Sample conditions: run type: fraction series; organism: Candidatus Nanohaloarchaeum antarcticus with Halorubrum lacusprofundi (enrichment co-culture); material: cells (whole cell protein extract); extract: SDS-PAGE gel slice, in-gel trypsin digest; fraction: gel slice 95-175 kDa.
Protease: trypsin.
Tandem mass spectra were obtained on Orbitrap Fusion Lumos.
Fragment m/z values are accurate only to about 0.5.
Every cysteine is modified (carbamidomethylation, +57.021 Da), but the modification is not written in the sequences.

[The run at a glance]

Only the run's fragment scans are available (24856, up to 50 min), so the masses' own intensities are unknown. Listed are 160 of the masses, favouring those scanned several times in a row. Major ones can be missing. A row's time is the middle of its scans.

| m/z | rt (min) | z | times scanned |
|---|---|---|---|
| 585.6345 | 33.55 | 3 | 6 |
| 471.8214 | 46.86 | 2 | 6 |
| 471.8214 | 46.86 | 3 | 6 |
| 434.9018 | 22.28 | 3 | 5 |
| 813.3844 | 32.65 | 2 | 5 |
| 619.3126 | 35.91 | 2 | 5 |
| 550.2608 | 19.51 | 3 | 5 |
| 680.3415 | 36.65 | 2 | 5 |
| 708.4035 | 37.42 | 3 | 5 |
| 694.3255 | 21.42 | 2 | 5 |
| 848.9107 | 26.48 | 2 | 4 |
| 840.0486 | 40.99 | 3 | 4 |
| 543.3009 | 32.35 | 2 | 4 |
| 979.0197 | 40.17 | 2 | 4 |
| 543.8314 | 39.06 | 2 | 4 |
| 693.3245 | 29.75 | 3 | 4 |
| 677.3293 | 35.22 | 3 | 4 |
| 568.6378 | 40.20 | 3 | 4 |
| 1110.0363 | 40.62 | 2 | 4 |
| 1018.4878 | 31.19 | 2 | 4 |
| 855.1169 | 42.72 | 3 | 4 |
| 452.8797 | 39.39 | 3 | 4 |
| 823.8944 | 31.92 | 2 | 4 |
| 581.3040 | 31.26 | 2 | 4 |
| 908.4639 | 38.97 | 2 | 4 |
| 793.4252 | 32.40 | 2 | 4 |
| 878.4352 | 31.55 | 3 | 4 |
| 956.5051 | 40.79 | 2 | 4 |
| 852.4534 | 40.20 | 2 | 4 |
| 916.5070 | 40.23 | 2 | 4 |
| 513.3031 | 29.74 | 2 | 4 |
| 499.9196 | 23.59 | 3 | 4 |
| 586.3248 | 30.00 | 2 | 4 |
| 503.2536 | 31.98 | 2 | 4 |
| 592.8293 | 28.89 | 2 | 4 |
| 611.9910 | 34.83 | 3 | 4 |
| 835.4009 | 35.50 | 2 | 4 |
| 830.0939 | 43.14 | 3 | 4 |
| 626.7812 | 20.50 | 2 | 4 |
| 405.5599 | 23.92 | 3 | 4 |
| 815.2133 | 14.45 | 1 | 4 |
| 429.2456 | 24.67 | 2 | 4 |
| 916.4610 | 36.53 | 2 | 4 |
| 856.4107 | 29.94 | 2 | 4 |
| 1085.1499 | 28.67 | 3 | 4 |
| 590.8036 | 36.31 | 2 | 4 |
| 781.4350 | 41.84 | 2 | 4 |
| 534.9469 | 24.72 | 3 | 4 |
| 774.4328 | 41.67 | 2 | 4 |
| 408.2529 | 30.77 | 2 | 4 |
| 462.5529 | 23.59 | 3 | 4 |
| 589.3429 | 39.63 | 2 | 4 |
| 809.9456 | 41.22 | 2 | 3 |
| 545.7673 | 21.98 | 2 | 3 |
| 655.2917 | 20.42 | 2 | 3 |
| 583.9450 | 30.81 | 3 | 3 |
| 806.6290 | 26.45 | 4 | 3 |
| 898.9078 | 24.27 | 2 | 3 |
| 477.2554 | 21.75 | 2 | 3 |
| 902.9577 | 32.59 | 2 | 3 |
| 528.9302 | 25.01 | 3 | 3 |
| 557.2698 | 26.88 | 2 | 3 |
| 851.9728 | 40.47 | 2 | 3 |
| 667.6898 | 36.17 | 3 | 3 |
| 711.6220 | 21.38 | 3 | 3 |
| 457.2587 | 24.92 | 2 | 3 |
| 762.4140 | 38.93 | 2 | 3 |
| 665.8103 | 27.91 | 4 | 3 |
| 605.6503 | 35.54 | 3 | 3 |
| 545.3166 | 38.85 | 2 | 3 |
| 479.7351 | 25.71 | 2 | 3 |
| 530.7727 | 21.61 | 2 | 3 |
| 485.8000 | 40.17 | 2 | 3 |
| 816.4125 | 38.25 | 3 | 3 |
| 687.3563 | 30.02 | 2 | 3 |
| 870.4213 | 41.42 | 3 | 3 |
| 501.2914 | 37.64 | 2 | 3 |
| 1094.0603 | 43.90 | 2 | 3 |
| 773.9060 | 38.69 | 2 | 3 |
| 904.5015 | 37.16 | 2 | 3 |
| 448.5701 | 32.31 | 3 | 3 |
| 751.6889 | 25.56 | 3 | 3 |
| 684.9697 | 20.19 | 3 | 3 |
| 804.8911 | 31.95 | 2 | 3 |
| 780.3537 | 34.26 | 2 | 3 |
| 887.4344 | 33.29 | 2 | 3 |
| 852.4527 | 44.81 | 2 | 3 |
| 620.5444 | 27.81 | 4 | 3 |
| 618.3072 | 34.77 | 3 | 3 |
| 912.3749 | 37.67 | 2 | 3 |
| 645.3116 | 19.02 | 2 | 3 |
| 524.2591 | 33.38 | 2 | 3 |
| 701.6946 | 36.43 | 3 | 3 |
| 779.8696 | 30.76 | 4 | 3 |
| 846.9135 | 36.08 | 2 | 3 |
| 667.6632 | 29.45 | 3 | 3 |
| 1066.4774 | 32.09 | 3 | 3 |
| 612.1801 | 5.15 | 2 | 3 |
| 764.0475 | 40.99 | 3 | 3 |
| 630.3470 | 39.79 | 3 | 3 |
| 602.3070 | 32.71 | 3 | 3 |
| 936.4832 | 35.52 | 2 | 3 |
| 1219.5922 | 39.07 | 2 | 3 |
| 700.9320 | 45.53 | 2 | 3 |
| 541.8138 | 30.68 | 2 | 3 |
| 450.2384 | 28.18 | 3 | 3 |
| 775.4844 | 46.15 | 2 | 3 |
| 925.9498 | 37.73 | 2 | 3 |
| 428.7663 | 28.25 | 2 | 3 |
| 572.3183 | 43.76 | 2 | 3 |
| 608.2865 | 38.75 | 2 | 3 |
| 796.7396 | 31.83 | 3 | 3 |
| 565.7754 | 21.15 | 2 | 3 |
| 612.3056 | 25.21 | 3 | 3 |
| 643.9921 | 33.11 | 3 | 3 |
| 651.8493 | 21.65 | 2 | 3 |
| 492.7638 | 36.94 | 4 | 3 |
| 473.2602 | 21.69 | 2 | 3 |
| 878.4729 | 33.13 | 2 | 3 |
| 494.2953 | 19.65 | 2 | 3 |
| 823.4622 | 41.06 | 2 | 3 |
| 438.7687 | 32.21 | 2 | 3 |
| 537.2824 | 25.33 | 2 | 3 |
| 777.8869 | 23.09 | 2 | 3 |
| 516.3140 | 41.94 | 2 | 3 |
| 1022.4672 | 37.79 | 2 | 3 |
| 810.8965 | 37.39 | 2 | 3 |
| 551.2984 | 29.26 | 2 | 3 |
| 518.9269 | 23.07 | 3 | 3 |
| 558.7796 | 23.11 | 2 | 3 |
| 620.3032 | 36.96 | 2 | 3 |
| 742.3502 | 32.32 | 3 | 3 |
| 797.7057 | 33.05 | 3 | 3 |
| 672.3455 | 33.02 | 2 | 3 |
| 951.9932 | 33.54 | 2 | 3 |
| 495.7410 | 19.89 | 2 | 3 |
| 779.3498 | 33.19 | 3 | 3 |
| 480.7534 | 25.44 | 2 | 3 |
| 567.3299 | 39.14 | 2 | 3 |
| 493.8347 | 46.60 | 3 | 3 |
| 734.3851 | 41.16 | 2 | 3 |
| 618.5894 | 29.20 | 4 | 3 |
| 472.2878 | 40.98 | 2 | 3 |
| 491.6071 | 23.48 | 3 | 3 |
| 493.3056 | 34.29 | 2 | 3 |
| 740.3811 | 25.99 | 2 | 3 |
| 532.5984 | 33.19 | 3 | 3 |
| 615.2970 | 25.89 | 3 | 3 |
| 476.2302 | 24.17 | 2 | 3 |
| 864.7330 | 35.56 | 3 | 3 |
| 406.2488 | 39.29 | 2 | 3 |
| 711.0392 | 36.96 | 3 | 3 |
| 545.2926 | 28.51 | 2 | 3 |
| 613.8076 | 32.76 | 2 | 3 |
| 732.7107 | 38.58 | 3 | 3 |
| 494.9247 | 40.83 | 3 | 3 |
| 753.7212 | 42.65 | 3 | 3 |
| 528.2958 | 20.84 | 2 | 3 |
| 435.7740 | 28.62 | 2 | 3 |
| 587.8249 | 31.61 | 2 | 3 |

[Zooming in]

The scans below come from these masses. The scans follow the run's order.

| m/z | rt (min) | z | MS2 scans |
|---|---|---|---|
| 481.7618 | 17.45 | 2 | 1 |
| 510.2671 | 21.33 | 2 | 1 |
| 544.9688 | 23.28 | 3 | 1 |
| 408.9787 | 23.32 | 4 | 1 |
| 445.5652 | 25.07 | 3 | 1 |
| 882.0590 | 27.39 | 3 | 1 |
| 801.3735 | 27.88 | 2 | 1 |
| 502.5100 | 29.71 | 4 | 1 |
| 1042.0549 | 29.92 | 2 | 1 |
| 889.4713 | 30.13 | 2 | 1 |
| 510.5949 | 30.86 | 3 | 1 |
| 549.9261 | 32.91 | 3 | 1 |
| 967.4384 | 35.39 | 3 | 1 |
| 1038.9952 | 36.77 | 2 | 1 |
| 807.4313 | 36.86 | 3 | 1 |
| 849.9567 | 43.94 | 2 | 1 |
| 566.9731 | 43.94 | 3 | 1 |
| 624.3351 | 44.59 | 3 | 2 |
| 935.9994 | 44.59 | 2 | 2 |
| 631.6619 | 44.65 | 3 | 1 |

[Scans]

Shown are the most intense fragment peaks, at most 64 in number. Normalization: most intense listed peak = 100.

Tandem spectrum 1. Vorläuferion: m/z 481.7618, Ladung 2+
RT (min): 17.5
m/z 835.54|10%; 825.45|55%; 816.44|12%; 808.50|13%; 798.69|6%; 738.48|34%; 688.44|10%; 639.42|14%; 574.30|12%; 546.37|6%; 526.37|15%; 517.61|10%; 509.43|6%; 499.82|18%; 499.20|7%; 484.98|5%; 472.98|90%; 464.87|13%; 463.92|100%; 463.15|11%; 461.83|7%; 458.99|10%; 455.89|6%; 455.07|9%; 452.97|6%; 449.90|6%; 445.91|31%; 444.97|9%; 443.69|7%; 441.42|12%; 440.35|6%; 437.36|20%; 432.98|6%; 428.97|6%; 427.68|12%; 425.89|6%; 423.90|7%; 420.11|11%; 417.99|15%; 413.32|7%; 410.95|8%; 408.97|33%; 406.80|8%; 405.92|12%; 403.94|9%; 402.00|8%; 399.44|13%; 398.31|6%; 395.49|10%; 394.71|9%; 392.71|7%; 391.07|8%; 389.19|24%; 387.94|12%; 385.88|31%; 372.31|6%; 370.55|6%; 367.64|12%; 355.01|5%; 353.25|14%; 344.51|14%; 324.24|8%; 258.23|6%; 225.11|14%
Best candidate: HSVLHNQK (very high, 99%)
Peak labels:
225.11 → b2
258.23 → y2-NH3
324.24 → b3
372.31 → y3-NH3
389.19 → y3
408.97 → b7 2+
413.32 → y7 2+
437.36 → b4
472.98 → precursor-H2O 2+
526.37 → y4
546.37 → a5
574.30 → b5
639.42 → y5
688.44 → b6
738.48 → y6
808.50 → y7-NH3
816.44 → b7
825.45 → y7

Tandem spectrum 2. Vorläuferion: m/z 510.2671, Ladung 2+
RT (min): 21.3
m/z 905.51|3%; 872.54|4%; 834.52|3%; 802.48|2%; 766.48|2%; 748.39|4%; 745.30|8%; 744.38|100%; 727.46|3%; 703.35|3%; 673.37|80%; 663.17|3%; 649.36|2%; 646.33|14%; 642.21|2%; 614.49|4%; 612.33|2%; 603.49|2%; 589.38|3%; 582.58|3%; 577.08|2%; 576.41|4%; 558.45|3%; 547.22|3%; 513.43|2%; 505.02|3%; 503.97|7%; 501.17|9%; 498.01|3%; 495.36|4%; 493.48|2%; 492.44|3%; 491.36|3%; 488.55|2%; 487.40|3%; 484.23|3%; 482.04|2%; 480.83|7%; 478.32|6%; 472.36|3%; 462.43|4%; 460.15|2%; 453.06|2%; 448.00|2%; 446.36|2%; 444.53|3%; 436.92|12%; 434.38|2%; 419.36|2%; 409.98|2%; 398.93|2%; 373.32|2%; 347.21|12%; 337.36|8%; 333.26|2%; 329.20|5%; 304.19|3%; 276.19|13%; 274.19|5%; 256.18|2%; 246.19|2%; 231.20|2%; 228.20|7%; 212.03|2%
Best candidate: FKAPNESAR (very high, 99%)
Peak labels:
228.20 → y2-H2O
246.19 → y2
276.19 → b2
329.20 → b3-H2O
333.26 → y3
337.36 → y6 2+
347.21 → b3
436.92 → y8 2+
501.17 → precursor-H2O 2+
673.37 → y6
744.38 → y7
745.30 → y7 13C
872.54 → y8

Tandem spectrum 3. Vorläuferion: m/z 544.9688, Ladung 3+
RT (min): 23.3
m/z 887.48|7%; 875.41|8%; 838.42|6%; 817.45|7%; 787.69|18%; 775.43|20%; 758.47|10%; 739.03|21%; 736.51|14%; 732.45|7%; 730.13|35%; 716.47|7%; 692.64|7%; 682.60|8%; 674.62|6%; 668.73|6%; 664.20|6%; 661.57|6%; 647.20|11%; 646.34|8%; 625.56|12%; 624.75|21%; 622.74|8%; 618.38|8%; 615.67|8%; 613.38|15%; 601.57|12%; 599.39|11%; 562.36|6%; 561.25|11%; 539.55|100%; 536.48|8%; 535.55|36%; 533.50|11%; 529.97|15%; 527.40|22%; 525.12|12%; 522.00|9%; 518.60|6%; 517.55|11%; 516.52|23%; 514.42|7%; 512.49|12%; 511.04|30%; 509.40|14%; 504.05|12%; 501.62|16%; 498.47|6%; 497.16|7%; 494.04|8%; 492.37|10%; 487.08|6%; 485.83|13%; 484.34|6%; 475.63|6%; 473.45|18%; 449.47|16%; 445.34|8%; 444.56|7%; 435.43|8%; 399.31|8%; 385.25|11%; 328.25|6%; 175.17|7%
Best candidate: RLDVEAGRHPVVER (very high, 99%)
Peak labels:
175.17 → y1
385.25 → b3
449.47 → b8 2+
511.04 → y9 2+
599.39 → y5
613.38 → b5
624.75 → y11 2+
682.60 → y12 2+
730.13 → b13 2+
736.51 → y6
739.03 → y13 2+

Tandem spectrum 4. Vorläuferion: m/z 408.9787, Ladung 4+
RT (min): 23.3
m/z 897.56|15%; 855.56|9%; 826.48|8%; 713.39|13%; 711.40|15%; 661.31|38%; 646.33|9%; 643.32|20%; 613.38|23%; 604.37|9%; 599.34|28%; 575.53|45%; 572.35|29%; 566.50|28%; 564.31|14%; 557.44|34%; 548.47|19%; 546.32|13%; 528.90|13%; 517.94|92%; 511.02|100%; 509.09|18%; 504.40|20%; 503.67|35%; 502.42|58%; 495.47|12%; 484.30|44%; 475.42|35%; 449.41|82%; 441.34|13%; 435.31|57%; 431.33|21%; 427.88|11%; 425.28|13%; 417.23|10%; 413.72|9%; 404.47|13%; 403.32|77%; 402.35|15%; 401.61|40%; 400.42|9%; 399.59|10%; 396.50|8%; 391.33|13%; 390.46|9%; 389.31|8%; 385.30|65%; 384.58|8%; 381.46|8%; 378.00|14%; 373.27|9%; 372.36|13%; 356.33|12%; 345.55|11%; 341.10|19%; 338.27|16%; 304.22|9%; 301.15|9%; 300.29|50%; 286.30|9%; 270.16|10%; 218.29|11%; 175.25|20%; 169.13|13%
Same neutral mass as scan 3, in a different charge state and at about the same time. The peaks in common include scan 3's b3, b5, b8 2+, y1, y5 and y9 2+.
Best candidate: RLDVEAGRHPVVER (very high, 99%)
Peak labels:
175.25 → y1
270.16 → b2
300.29 → b8 3+ or y5 2+
304.22 → y2
385.30 → b3
403.32 → y3
404.47 → y3 13C
449.41 → b8 2+
475.42 → y8 2+
484.30 → b4
502.42 → y4
511.02 → y9 2+
517.94 → b9 2+
557.44 → b10-H2O 2+
566.50 → b10 2+ or y10-H2O 2+
575.53 → y10 2+
599.34 → y5
613.38 → b5
897.56 → b8

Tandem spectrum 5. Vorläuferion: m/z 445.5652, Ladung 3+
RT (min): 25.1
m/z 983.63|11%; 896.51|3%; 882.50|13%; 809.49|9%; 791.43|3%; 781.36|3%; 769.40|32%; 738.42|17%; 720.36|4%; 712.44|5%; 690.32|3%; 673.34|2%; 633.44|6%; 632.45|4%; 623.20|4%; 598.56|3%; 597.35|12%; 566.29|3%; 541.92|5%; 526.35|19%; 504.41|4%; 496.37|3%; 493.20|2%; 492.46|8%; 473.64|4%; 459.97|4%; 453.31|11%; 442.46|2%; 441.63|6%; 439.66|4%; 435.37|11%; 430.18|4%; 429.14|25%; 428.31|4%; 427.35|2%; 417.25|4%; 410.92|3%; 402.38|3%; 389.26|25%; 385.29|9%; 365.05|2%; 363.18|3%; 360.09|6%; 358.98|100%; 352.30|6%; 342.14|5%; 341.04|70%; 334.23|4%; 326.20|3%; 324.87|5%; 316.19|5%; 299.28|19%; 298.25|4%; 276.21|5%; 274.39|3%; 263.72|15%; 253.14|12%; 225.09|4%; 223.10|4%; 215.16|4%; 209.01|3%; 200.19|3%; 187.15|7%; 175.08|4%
Best candidate: HDVTLGDAHLTR (very high, 99%)
Peak labels:
175.08 → y1
253.14 → b2
263.72 → y4 2+
276.21 → y2
299.28 → y5 2+
334.23 → b3-H2O
352.30 → b3
385.29 → y7 2+
389.26 → y3
453.31 → b4
492.46 → y9 2+
526.35 → y4
541.92 → y10 2+
566.29 → b5
597.35 → y5
712.44 → y6
720.36 → b7-H2O
738.42 → b7
769.40 → y7
791.43 → b8-H2O
809.49 → b8
882.50 → y8
983.63 → y9

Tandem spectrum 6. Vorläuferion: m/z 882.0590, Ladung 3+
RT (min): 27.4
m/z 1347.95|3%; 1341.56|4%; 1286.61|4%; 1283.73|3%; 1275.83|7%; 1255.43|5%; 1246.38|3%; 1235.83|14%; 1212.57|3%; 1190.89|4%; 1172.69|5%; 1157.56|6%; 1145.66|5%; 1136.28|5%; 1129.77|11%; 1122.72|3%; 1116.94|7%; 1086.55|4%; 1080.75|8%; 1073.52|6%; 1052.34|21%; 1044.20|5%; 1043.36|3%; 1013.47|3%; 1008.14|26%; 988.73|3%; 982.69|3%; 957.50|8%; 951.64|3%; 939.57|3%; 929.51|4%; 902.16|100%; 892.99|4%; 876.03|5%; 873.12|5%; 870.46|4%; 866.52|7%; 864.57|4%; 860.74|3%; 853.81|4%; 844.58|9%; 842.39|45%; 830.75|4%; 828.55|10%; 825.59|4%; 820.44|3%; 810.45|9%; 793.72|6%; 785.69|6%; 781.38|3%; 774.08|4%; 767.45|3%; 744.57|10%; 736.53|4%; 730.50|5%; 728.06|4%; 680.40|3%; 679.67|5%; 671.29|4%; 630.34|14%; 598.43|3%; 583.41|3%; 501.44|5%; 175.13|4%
Best candidate: SEREELRETVEEAEDPDENPDR (very high, 99%)
Peak labels:
175.13 → y1
501.44 → y4
630.34 → y5
744.57 → b12 2+ or b6
810.45 → y20 3+
842.39 → y7
844.58 → b14 2+
873.12 → y15 2+
902.16 → b15 2+
957.50 → y8
1008.14 → b17 2+
1086.55 → y9
1129.77 → b19 2+
1157.56 → y10
1235.83 → b21 2+
1286.61 → y11

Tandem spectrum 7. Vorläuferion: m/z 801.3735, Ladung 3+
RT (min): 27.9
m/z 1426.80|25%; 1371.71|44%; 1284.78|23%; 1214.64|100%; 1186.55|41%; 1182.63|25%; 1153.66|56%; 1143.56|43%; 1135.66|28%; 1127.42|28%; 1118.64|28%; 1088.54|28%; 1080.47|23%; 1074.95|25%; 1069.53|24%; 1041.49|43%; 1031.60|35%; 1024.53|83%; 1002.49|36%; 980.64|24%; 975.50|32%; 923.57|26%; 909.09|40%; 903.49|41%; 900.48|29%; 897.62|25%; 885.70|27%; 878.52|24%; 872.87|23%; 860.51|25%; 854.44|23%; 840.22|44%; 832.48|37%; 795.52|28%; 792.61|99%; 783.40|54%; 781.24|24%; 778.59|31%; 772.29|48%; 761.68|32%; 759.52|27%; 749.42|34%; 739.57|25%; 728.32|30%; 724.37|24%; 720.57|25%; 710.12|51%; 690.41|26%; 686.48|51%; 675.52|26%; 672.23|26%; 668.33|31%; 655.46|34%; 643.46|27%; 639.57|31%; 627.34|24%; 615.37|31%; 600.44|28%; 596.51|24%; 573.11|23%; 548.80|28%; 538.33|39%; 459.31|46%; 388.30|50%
Best candidate: no confident match

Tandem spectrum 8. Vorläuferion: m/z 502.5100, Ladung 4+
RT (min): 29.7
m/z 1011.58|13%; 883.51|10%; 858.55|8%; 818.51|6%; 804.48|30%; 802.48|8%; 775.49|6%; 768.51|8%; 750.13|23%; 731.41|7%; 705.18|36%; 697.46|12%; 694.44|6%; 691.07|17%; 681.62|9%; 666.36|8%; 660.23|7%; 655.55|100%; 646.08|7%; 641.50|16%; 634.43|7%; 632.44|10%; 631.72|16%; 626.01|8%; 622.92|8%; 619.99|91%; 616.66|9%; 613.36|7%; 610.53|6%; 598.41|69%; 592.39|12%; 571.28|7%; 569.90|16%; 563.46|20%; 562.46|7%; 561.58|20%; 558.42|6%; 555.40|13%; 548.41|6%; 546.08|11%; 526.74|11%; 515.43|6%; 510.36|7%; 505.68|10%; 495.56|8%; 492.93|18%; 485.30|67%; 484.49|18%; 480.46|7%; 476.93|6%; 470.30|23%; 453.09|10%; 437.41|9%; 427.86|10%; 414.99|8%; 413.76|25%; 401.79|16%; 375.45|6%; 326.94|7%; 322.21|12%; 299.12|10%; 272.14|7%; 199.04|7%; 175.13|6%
Best candidate: LWAHHAAAHGADAVLYFR picked at isotope +1 (very high, 99%)
Peak labels:
175.13 → y1
272.14 → a2
322.21 → y2
413.76 → b12 3+
437.41 → b13 3+
470.30 → b14 3+
485.30 → y3
526.74 → b10 2+
546.08 → y15 3+
569.90 → y16 3+
598.41 → y4
610.53 → y11 2+
619.99 → b12 2+
631.72 → y17 3+
646.08 → y12 2+
655.55 → b13 2+
681.62 → y13 2+
697.46 → y5
705.18 → b14 2+
750.13 → y14 2+
768.51 → y6
818.51 → y15 2+
858.55 → b8
883.51 → y7
1011.58 → y9

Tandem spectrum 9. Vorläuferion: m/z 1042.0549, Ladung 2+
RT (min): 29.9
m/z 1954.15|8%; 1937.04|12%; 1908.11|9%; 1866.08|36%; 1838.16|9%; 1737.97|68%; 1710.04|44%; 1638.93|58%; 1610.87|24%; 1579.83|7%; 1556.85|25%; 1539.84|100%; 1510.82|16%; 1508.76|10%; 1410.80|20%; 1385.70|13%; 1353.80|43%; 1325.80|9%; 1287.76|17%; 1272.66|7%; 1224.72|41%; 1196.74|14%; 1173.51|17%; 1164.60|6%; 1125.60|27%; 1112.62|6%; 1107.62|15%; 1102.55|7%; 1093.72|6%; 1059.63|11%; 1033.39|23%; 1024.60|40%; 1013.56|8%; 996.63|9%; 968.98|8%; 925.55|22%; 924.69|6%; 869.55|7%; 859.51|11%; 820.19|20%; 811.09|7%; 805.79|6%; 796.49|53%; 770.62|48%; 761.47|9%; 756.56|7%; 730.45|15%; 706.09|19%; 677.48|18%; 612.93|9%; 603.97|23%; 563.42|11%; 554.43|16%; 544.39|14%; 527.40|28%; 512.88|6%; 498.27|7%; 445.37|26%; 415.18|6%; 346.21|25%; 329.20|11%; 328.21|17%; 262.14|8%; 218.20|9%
Best candidate: VRGLTPGDEVTVEGEVVQAK (very high, 99%)
Peak labels:
218.20 → y2
328.21 → y3-H2O
346.21 → y3
445.37 → y4
512.88 → b10 2+
527.40 → b5
544.39 → y5
563.42 → b11 2+
612.93 → b12 2+
677.48 → b13 2+
706.09 → b14 2+
730.45 → y7
770.62 → b15 2+
796.49 → b8
811.09 → b16-H2O 2+
820.19 → b16 2+
859.51 → y8
869.55 → b17 2+
924.69 → b18-H2O 2+
925.55 → b9
968.98 → b19 2+
996.63 → a10
1024.60 → b10
1033.39 → precursor-H2O 2+
1059.63 → y10
1107.62 → b11-H2O
1125.60 → b11
1196.74 → a12
1224.72 → b12
1287.76 → y12
1325.80 → a13
1353.80 → b13
1385.70 → y13-NH3
1410.80 → b14
1539.84 → b15
1556.85 → y15
1610.87 → a16
1638.93 → b16
1737.97 → b17
1866.08 → b18
1937.04 → b19

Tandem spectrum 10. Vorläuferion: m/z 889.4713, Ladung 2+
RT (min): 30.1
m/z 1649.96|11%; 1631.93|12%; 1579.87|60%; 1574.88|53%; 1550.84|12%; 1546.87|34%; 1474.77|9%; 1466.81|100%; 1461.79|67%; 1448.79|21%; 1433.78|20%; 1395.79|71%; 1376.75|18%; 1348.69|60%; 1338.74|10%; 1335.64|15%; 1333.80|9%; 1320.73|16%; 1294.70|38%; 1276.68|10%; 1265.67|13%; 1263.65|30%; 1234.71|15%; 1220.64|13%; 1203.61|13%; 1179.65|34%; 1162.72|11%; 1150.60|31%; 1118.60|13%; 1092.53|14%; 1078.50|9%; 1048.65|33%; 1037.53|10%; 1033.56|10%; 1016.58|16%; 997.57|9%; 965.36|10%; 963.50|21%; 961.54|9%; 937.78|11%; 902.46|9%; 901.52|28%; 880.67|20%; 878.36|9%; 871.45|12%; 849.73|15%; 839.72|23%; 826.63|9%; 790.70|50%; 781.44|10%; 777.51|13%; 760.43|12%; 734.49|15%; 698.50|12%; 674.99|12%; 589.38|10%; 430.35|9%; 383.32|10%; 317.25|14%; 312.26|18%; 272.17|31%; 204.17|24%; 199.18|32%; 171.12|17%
Best candidate: VVIATDYDREGELIGK (very high, 99%)
Peak labels:
171.12 → a2
199.18 → b2
204.17 → y2
312.26 → b3
317.25 → y3
383.32 → b4
430.35 → y4
674.99 → b12 2+
698.50 → y12 2+
734.49 → a7
790.70 → y14 2+
880.67 → precursor-H2O 2+
901.52 → y8
902.46 → y8 13C
1016.58 → y9
1033.56 → b9
1162.72 → b10
1179.65 → y10
1276.68 → y11-H2O
1294.70 → y11
1320.73 → a12
1348.69 → b12
1395.79 → y12
1433.78 → a13
1448.79 → y13-H2O
1461.79 → b13
1466.81 → y13
1574.88 → b14
1579.87 → y14
1631.93 → b15

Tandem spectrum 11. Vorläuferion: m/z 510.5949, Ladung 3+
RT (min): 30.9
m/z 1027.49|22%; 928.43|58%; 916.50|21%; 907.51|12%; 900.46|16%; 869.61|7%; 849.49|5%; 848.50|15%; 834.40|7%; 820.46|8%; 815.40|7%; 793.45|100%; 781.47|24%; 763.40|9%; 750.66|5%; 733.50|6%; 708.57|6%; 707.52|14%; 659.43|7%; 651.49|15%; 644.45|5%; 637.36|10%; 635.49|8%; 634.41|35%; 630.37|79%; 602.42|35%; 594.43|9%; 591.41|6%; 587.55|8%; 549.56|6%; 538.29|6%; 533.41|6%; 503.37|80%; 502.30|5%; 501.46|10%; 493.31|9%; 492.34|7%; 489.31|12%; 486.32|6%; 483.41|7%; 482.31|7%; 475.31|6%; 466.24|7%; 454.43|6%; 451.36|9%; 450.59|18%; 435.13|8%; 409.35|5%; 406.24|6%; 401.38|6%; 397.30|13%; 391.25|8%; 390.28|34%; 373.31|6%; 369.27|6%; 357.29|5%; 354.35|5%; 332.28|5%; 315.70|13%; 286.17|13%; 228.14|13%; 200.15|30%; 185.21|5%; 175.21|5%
Best candidate: LDDHGVSGFVINTR (very high, 99%)
Peak labels:
175.21 → y1
373.31 → y3-NH3
390.28 → y3
486.32 → y4-NH3
503.37 → y4
538.29 → b5
602.42 → y5
637.36 → b6
651.49 → y12 2+
763.40 → b8-H2O
781.47 → b8
928.43 → b9
1027.49 → b10

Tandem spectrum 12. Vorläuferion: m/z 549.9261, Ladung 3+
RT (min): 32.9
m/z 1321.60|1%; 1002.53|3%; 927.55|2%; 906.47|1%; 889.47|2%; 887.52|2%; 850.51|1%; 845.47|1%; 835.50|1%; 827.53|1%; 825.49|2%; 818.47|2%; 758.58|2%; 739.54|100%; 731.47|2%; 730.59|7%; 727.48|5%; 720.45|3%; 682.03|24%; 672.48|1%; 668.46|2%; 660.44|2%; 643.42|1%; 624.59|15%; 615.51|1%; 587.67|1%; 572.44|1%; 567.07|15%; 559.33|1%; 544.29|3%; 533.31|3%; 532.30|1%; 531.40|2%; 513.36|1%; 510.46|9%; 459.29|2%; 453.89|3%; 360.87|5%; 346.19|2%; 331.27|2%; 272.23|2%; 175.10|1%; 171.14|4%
Best candidate: GLDDDILADEMERR (very high, 99%)
Peak labels:
171.14 → b2
360.87 → y5 2+
453.89 → y7 2+
510.46 → y8 2+
544.29 → precursor-H2O 3+
567.07 → y9 2+
624.59 → y10 2+
682.03 → y11 2+
720.45 → y5
730.59 → y12-H2O 2+
739.54 → y12 2+
889.47 → y7-NH3
906.47 → y7
1002.53 → y8-NH3

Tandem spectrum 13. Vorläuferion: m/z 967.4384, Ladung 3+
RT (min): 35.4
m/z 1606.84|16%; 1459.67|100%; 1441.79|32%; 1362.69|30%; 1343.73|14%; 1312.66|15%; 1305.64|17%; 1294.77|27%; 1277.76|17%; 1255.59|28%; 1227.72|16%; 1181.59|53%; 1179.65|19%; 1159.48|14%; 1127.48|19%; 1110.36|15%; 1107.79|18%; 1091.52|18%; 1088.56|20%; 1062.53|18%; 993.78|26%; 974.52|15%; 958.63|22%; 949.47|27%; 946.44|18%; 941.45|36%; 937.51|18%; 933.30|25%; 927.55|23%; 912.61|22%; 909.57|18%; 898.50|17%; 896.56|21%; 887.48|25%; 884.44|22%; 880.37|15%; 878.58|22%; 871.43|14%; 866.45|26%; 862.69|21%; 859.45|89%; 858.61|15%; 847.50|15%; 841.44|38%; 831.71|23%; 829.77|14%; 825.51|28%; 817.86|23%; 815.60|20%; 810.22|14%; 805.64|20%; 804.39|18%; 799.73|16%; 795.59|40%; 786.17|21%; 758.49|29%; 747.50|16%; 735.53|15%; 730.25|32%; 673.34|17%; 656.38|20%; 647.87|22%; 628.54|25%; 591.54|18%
Best candidate: GESAYHLTPPQIFPGGGEGYADHWQGE (high, 90%)
Peak labels:
591.54 → b11 2+
647.87 → b12 2+
656.38 → y5
730.25 → y14 2+
758.49 → b7
841.44 → b8-H2O
859.45 → b8
1062.53 → y9
1181.59 → b11
1294.77 → b12
1305.64 → y12
1362.69 → y13
1441.79 → b13
1459.67 → y14
1606.84 → y15

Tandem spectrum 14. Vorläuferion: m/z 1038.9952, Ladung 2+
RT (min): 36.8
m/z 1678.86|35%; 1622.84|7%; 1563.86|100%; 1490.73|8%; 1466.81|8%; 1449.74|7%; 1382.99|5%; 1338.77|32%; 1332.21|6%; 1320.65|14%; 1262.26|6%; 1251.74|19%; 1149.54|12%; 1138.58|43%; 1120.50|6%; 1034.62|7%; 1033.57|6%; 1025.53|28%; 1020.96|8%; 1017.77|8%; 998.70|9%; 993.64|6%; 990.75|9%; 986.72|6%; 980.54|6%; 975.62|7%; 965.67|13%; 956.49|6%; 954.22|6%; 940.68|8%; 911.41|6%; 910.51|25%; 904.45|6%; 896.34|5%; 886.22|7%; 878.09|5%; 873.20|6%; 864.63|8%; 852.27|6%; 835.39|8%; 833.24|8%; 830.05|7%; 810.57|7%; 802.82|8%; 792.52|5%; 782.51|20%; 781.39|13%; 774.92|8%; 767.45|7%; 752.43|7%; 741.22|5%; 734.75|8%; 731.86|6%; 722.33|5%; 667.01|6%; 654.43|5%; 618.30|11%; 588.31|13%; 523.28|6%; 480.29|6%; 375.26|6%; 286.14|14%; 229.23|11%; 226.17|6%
Best candidate: NNGIDPQSIIDEYGADTVR (very high, 99%)
Peak labels:
229.23 → b2
286.14 → b3
375.26 → y3
618.30 → y6
722.33 → b7-NH3
781.39 → y7
782.51 → y14 2+
910.51 → y8
911.41 → y8 13C
1025.53 → y9
1034.62 → b10-H2O
1120.50 → y10-H2O
1138.58 → y10
1149.54 → b11-H2O
1251.74 → y11
1320.65 → y12-H2O
1338.77 → y12
1449.74 → y13-NH3
1466.81 → y13
1563.86 → y14
1678.86 → y15

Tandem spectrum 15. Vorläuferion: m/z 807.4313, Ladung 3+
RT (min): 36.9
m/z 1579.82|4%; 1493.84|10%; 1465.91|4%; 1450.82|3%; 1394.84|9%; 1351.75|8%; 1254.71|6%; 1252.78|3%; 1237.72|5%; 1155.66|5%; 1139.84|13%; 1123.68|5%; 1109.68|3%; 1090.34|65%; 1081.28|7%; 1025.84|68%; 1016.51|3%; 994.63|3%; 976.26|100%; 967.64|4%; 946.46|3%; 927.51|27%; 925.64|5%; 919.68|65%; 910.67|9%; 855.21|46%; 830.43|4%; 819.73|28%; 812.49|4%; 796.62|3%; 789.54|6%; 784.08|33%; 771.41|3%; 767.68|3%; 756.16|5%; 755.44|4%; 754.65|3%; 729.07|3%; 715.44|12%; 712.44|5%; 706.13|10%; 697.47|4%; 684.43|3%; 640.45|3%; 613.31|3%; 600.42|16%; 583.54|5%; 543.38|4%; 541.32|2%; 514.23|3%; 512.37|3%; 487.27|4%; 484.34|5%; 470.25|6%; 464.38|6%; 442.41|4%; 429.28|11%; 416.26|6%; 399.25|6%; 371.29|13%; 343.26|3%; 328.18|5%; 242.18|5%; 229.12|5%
Best candidate: AAVEVLEAAGVRVEVPDDLAPSGR (very high, 99%)
Peak labels:
242.18 → b3
343.26 → a4
371.29 → b4
399.25 → y4-NH3
416.26 → y4
464.38 → y9 2+
487.27 → y5
583.54 → b6
600.42 → y6
706.13 → y13 2+
712.44 → b7
715.44 → y7
784.08 → y15 2+
812.49 → y8-H2O
819.73 → y16 2+
830.43 → y8
855.21 → y17 2+
910.67 → y18-H2O 2+
919.68 → y18 2+
927.51 → y9
976.26 → y19 2+
1025.84 → y20 2+
1090.34 → y21 2+
1123.68 → b23 2+
1139.84 → y22 2+
1155.66 → y11
1254.71 → y12
1394.84 → b14
1493.84 → b15

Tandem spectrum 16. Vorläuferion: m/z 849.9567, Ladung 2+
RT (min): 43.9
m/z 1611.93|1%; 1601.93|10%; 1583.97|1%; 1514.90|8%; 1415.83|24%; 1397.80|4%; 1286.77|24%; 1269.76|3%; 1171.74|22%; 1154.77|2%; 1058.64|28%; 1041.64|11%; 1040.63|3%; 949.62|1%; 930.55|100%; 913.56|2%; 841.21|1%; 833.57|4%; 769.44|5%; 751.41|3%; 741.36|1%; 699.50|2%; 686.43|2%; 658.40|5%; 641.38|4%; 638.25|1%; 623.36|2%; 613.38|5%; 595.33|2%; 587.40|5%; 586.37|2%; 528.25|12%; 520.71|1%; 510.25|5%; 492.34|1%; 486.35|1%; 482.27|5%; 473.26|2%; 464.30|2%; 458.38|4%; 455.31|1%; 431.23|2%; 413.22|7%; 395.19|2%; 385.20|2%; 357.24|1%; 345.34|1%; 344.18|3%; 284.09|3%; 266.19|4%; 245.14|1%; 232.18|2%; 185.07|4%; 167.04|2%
Best candidate: PSVEDLQPFVELIGR (very high, 99%)
Peak labels:
167.04 → b2-H2O
185.07 → b2
232.18 → y2
266.19 → b3-H2O
284.09 → b3
413.22 → b4
458.38 → y4
510.25 → b5-H2O
528.25 → b5
586.37 → y10 2+
587.40 → y5
613.38 → a6
623.36 → b6-H2O
641.38 → b6
686.43 → y6
751.41 → b7-H2O
769.44 → b7
833.57 → y7
913.56 → y8-NH3
930.55 → y8
1040.63 → y9-H2O
1041.64 → y9-NH3
1058.64 → y9
1171.74 → y10
1269.76 → y11-NH3
1286.77 → y11
1397.80 → y12-H2O
1415.83 → y12
1514.90 → y13
1601.93 → y14

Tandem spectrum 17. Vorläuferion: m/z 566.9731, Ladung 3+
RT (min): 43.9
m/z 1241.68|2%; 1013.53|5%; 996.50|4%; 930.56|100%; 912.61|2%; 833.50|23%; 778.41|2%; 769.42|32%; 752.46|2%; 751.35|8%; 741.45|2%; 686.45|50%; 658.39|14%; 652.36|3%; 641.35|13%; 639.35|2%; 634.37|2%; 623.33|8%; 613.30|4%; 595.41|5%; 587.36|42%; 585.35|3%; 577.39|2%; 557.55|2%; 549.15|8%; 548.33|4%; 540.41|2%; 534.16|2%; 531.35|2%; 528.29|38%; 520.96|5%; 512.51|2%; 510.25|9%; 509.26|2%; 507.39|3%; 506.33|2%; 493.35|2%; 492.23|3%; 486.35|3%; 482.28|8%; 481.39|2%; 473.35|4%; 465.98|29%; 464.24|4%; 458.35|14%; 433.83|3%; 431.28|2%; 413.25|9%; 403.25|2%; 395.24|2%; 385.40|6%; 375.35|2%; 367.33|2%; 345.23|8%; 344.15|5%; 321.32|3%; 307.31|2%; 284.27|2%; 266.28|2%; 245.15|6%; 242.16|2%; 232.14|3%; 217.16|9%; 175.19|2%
The same neutral mass as scan 16, at another charge and at about the same time. Recurring here: that scan's b6, b7, y2, y4, y5, y6, y7 and y8.
Best candidate: PSVEDLQPFVELIGR (very high, 99%)
Peak labels:
175.19 → y1
232.14 → y2
284.27 → b3
345.23 → y3
385.40 → b7 2+
413.25 → b4
433.83 → b8 2+
458.35 → y4
465.98 → y8 2+
507.39 → b9 2+
510.25 → b5-H2O
520.96 → y9-H2O 2+
528.29 → b5
587.36 → y5
623.33 → b6-H2O
641.35 → b6
686.45 → y6
751.35 → b7-H2O
752.46 → b7-H2O 13C
769.42 → b7
833.50 → y7
930.56 → y8
996.50 → b9-NH3
1013.53 → b9
1241.68 → b11

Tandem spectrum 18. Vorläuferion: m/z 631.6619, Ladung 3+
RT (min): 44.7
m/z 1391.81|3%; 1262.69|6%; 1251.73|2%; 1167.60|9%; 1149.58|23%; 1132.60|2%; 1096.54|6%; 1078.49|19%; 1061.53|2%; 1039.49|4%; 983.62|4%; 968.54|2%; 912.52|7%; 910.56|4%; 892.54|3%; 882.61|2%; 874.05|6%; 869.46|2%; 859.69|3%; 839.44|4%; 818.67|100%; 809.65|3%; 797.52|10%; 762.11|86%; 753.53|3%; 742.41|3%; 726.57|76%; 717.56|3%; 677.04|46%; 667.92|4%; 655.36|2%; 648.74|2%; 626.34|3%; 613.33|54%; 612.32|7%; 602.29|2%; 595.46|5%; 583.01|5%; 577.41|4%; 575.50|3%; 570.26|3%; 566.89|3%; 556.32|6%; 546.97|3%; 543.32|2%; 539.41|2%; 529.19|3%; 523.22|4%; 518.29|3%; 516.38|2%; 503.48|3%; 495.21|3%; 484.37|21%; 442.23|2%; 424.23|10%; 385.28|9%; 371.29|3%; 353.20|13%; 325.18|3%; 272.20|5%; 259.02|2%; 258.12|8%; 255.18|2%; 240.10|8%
Best candidate: EQLAVEAFADALEVIPR + a sodium ion in place of a proton (+21.982 Da) (site open) (high, 90%)
Peak labels:
240.10 → b2-H2O
255.18 → y2-NH3
258.12 → b2
272.20 → y2
353.20 → b3-H2O
371.29 → b3
385.28 → y3
424.23 → b4-H2O
442.23 → b4
484.37 → y4
595.46 → y5-H2O
613.33 → y5
677.04 → y12 2+
726.57 → y6 or y13 2+
762.11 → y14 2+
797.52 → y7
818.67 → y15 2+
882.61 → y16 2+
910.56 → b8
912.52 → y8
983.62 → y9
1078.49 → b10-H2O
1096.54 → b10
1149.58 → b11-H2O
1167.60 → b11

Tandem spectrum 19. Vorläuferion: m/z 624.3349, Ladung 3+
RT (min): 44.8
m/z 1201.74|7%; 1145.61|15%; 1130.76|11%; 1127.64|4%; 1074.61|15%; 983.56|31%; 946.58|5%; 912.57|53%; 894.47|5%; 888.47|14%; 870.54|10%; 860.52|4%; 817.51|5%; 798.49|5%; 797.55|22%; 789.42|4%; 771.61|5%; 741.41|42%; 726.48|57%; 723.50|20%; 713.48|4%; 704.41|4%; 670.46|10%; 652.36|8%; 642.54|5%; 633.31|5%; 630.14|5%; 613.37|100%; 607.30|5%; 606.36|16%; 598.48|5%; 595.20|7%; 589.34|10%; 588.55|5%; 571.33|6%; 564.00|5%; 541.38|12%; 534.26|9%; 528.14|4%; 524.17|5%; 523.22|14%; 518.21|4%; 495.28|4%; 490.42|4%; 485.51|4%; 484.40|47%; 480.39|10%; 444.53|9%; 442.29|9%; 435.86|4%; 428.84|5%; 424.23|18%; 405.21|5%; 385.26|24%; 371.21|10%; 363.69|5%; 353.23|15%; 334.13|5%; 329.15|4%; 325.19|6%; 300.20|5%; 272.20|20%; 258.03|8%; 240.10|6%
Relative to scan 18, the neutral mass is about 21.98 Da lighter. The peaks in common include that scan's b4, y2, y3, y4, y5, y7, y8 and y9. Shifted by that mass: scan 18's b8 to 888.47, b10 to 1074.61, b11 to 1145.61.
Best candidate: EQLAVEAFADALEVIPR (very high, 99%)
Peak labels:
240.10 → b2-H2O
258.03 → b2
272.20 → y2
353.23 → b3-H2O
371.21 → b3
385.26 → y3
424.23 → b4-H2O
435.86 → b8-H2O 2+
442.29 → b4
480.39 → b9 2+
484.40 → y4
485.51 → y4 13C
541.38 → b5
613.37 → y5
652.36 → b6-H2O
670.46 → b6
713.48 → a7
723.50 → b7-H2O
726.48 → y6
741.41 → b7
797.55 → y7
870.54 → b8-H2O
888.47 → b8
912.57 → y8
983.56 → y9
1074.61 → b10
1127.64 → b11-H2O
1130.76 → y10
1145.61 → b11
1201.74 → y11

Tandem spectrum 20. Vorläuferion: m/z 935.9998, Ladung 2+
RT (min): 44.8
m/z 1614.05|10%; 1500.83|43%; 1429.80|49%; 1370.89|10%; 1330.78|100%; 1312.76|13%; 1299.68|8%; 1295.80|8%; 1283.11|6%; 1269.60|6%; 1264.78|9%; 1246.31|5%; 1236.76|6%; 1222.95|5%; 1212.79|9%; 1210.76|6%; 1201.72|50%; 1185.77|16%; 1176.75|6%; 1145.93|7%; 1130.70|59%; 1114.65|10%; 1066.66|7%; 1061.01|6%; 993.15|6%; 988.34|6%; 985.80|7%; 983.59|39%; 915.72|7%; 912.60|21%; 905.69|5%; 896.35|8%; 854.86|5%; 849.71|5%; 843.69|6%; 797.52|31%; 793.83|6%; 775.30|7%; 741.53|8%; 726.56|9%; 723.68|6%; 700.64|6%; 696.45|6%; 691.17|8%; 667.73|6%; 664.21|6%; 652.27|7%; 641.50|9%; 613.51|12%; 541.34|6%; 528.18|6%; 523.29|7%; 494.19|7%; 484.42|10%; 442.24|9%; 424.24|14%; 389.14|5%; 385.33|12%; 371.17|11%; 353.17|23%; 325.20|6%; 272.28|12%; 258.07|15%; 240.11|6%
Same neutral mass as scan 19, in a different charge state and at about the same time. Shared peaks include scan 19's y4, y5, y6, y7, y8, y9, y10 and y11.
Best candidate: EQLAVEAFADALEVIPR (very high, 99%)
Peak labels:
240.11 → b2-H2O
258.07 → b2
272.28 → y2
353.17 → b3-H2O
371.17 → b3
385.33 → y3
424.24 → b4-H2O
442.24 → b4
484.42 → y4
523.29 → b5-H2O
541.34 → b5
613.51 → y5
652.27 → b6-H2O
726.56 → y6
741.53 → b7
797.52 → y7
912.60 → y8
983.59 → y9
1130.70 → y10
1201.72 → y11
1312.76 → y12-H2O
1330.78 → y12
1429.80 → y13
1500.83 → y14
1614.05 → y15

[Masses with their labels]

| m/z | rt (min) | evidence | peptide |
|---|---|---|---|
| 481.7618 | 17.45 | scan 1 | HSVLHNQK |
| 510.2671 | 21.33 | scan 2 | FKAPNESAR |
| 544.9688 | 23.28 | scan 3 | RLDVEAGRHPVVER |
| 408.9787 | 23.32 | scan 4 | RLDVEAGRHPVVER |
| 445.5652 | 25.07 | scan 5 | HDVTLGDAHLTR |
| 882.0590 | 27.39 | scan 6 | SEREELRETVEEAEDPDENPDR |
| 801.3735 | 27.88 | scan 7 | unknown |
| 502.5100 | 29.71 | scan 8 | LWAHHAAAHGADAVLYFR picked at isotope +1 |
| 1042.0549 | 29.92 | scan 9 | VRGLTPGDEVTVEGEVVQAK |
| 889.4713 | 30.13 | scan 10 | VVIATDYDREGELIGK |
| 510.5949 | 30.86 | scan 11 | LDDHGVSGFVINTR |
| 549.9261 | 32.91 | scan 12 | GLDDDILADEMERR |
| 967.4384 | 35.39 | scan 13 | GESAYHLTPPQIFPGGGEGYADHWQGE |
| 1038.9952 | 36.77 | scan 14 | NNGIDPQSIIDEYGADTVR |
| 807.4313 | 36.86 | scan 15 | AAVEVLEAAGVRVEVPDDLAPSGR |
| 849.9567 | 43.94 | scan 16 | PSVEDLQPFVELIGR |
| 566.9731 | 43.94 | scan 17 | PSVEDLQPFVELIGR |
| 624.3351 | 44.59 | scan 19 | EQLAVEAFADALEVIPR |
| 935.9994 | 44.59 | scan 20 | EQLAVEAFADALEVIPR |
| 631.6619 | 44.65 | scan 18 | EQLAVEAFADALEVIPR with a sodium ion in place of a proton (+21.982 Da) (unlocalised) |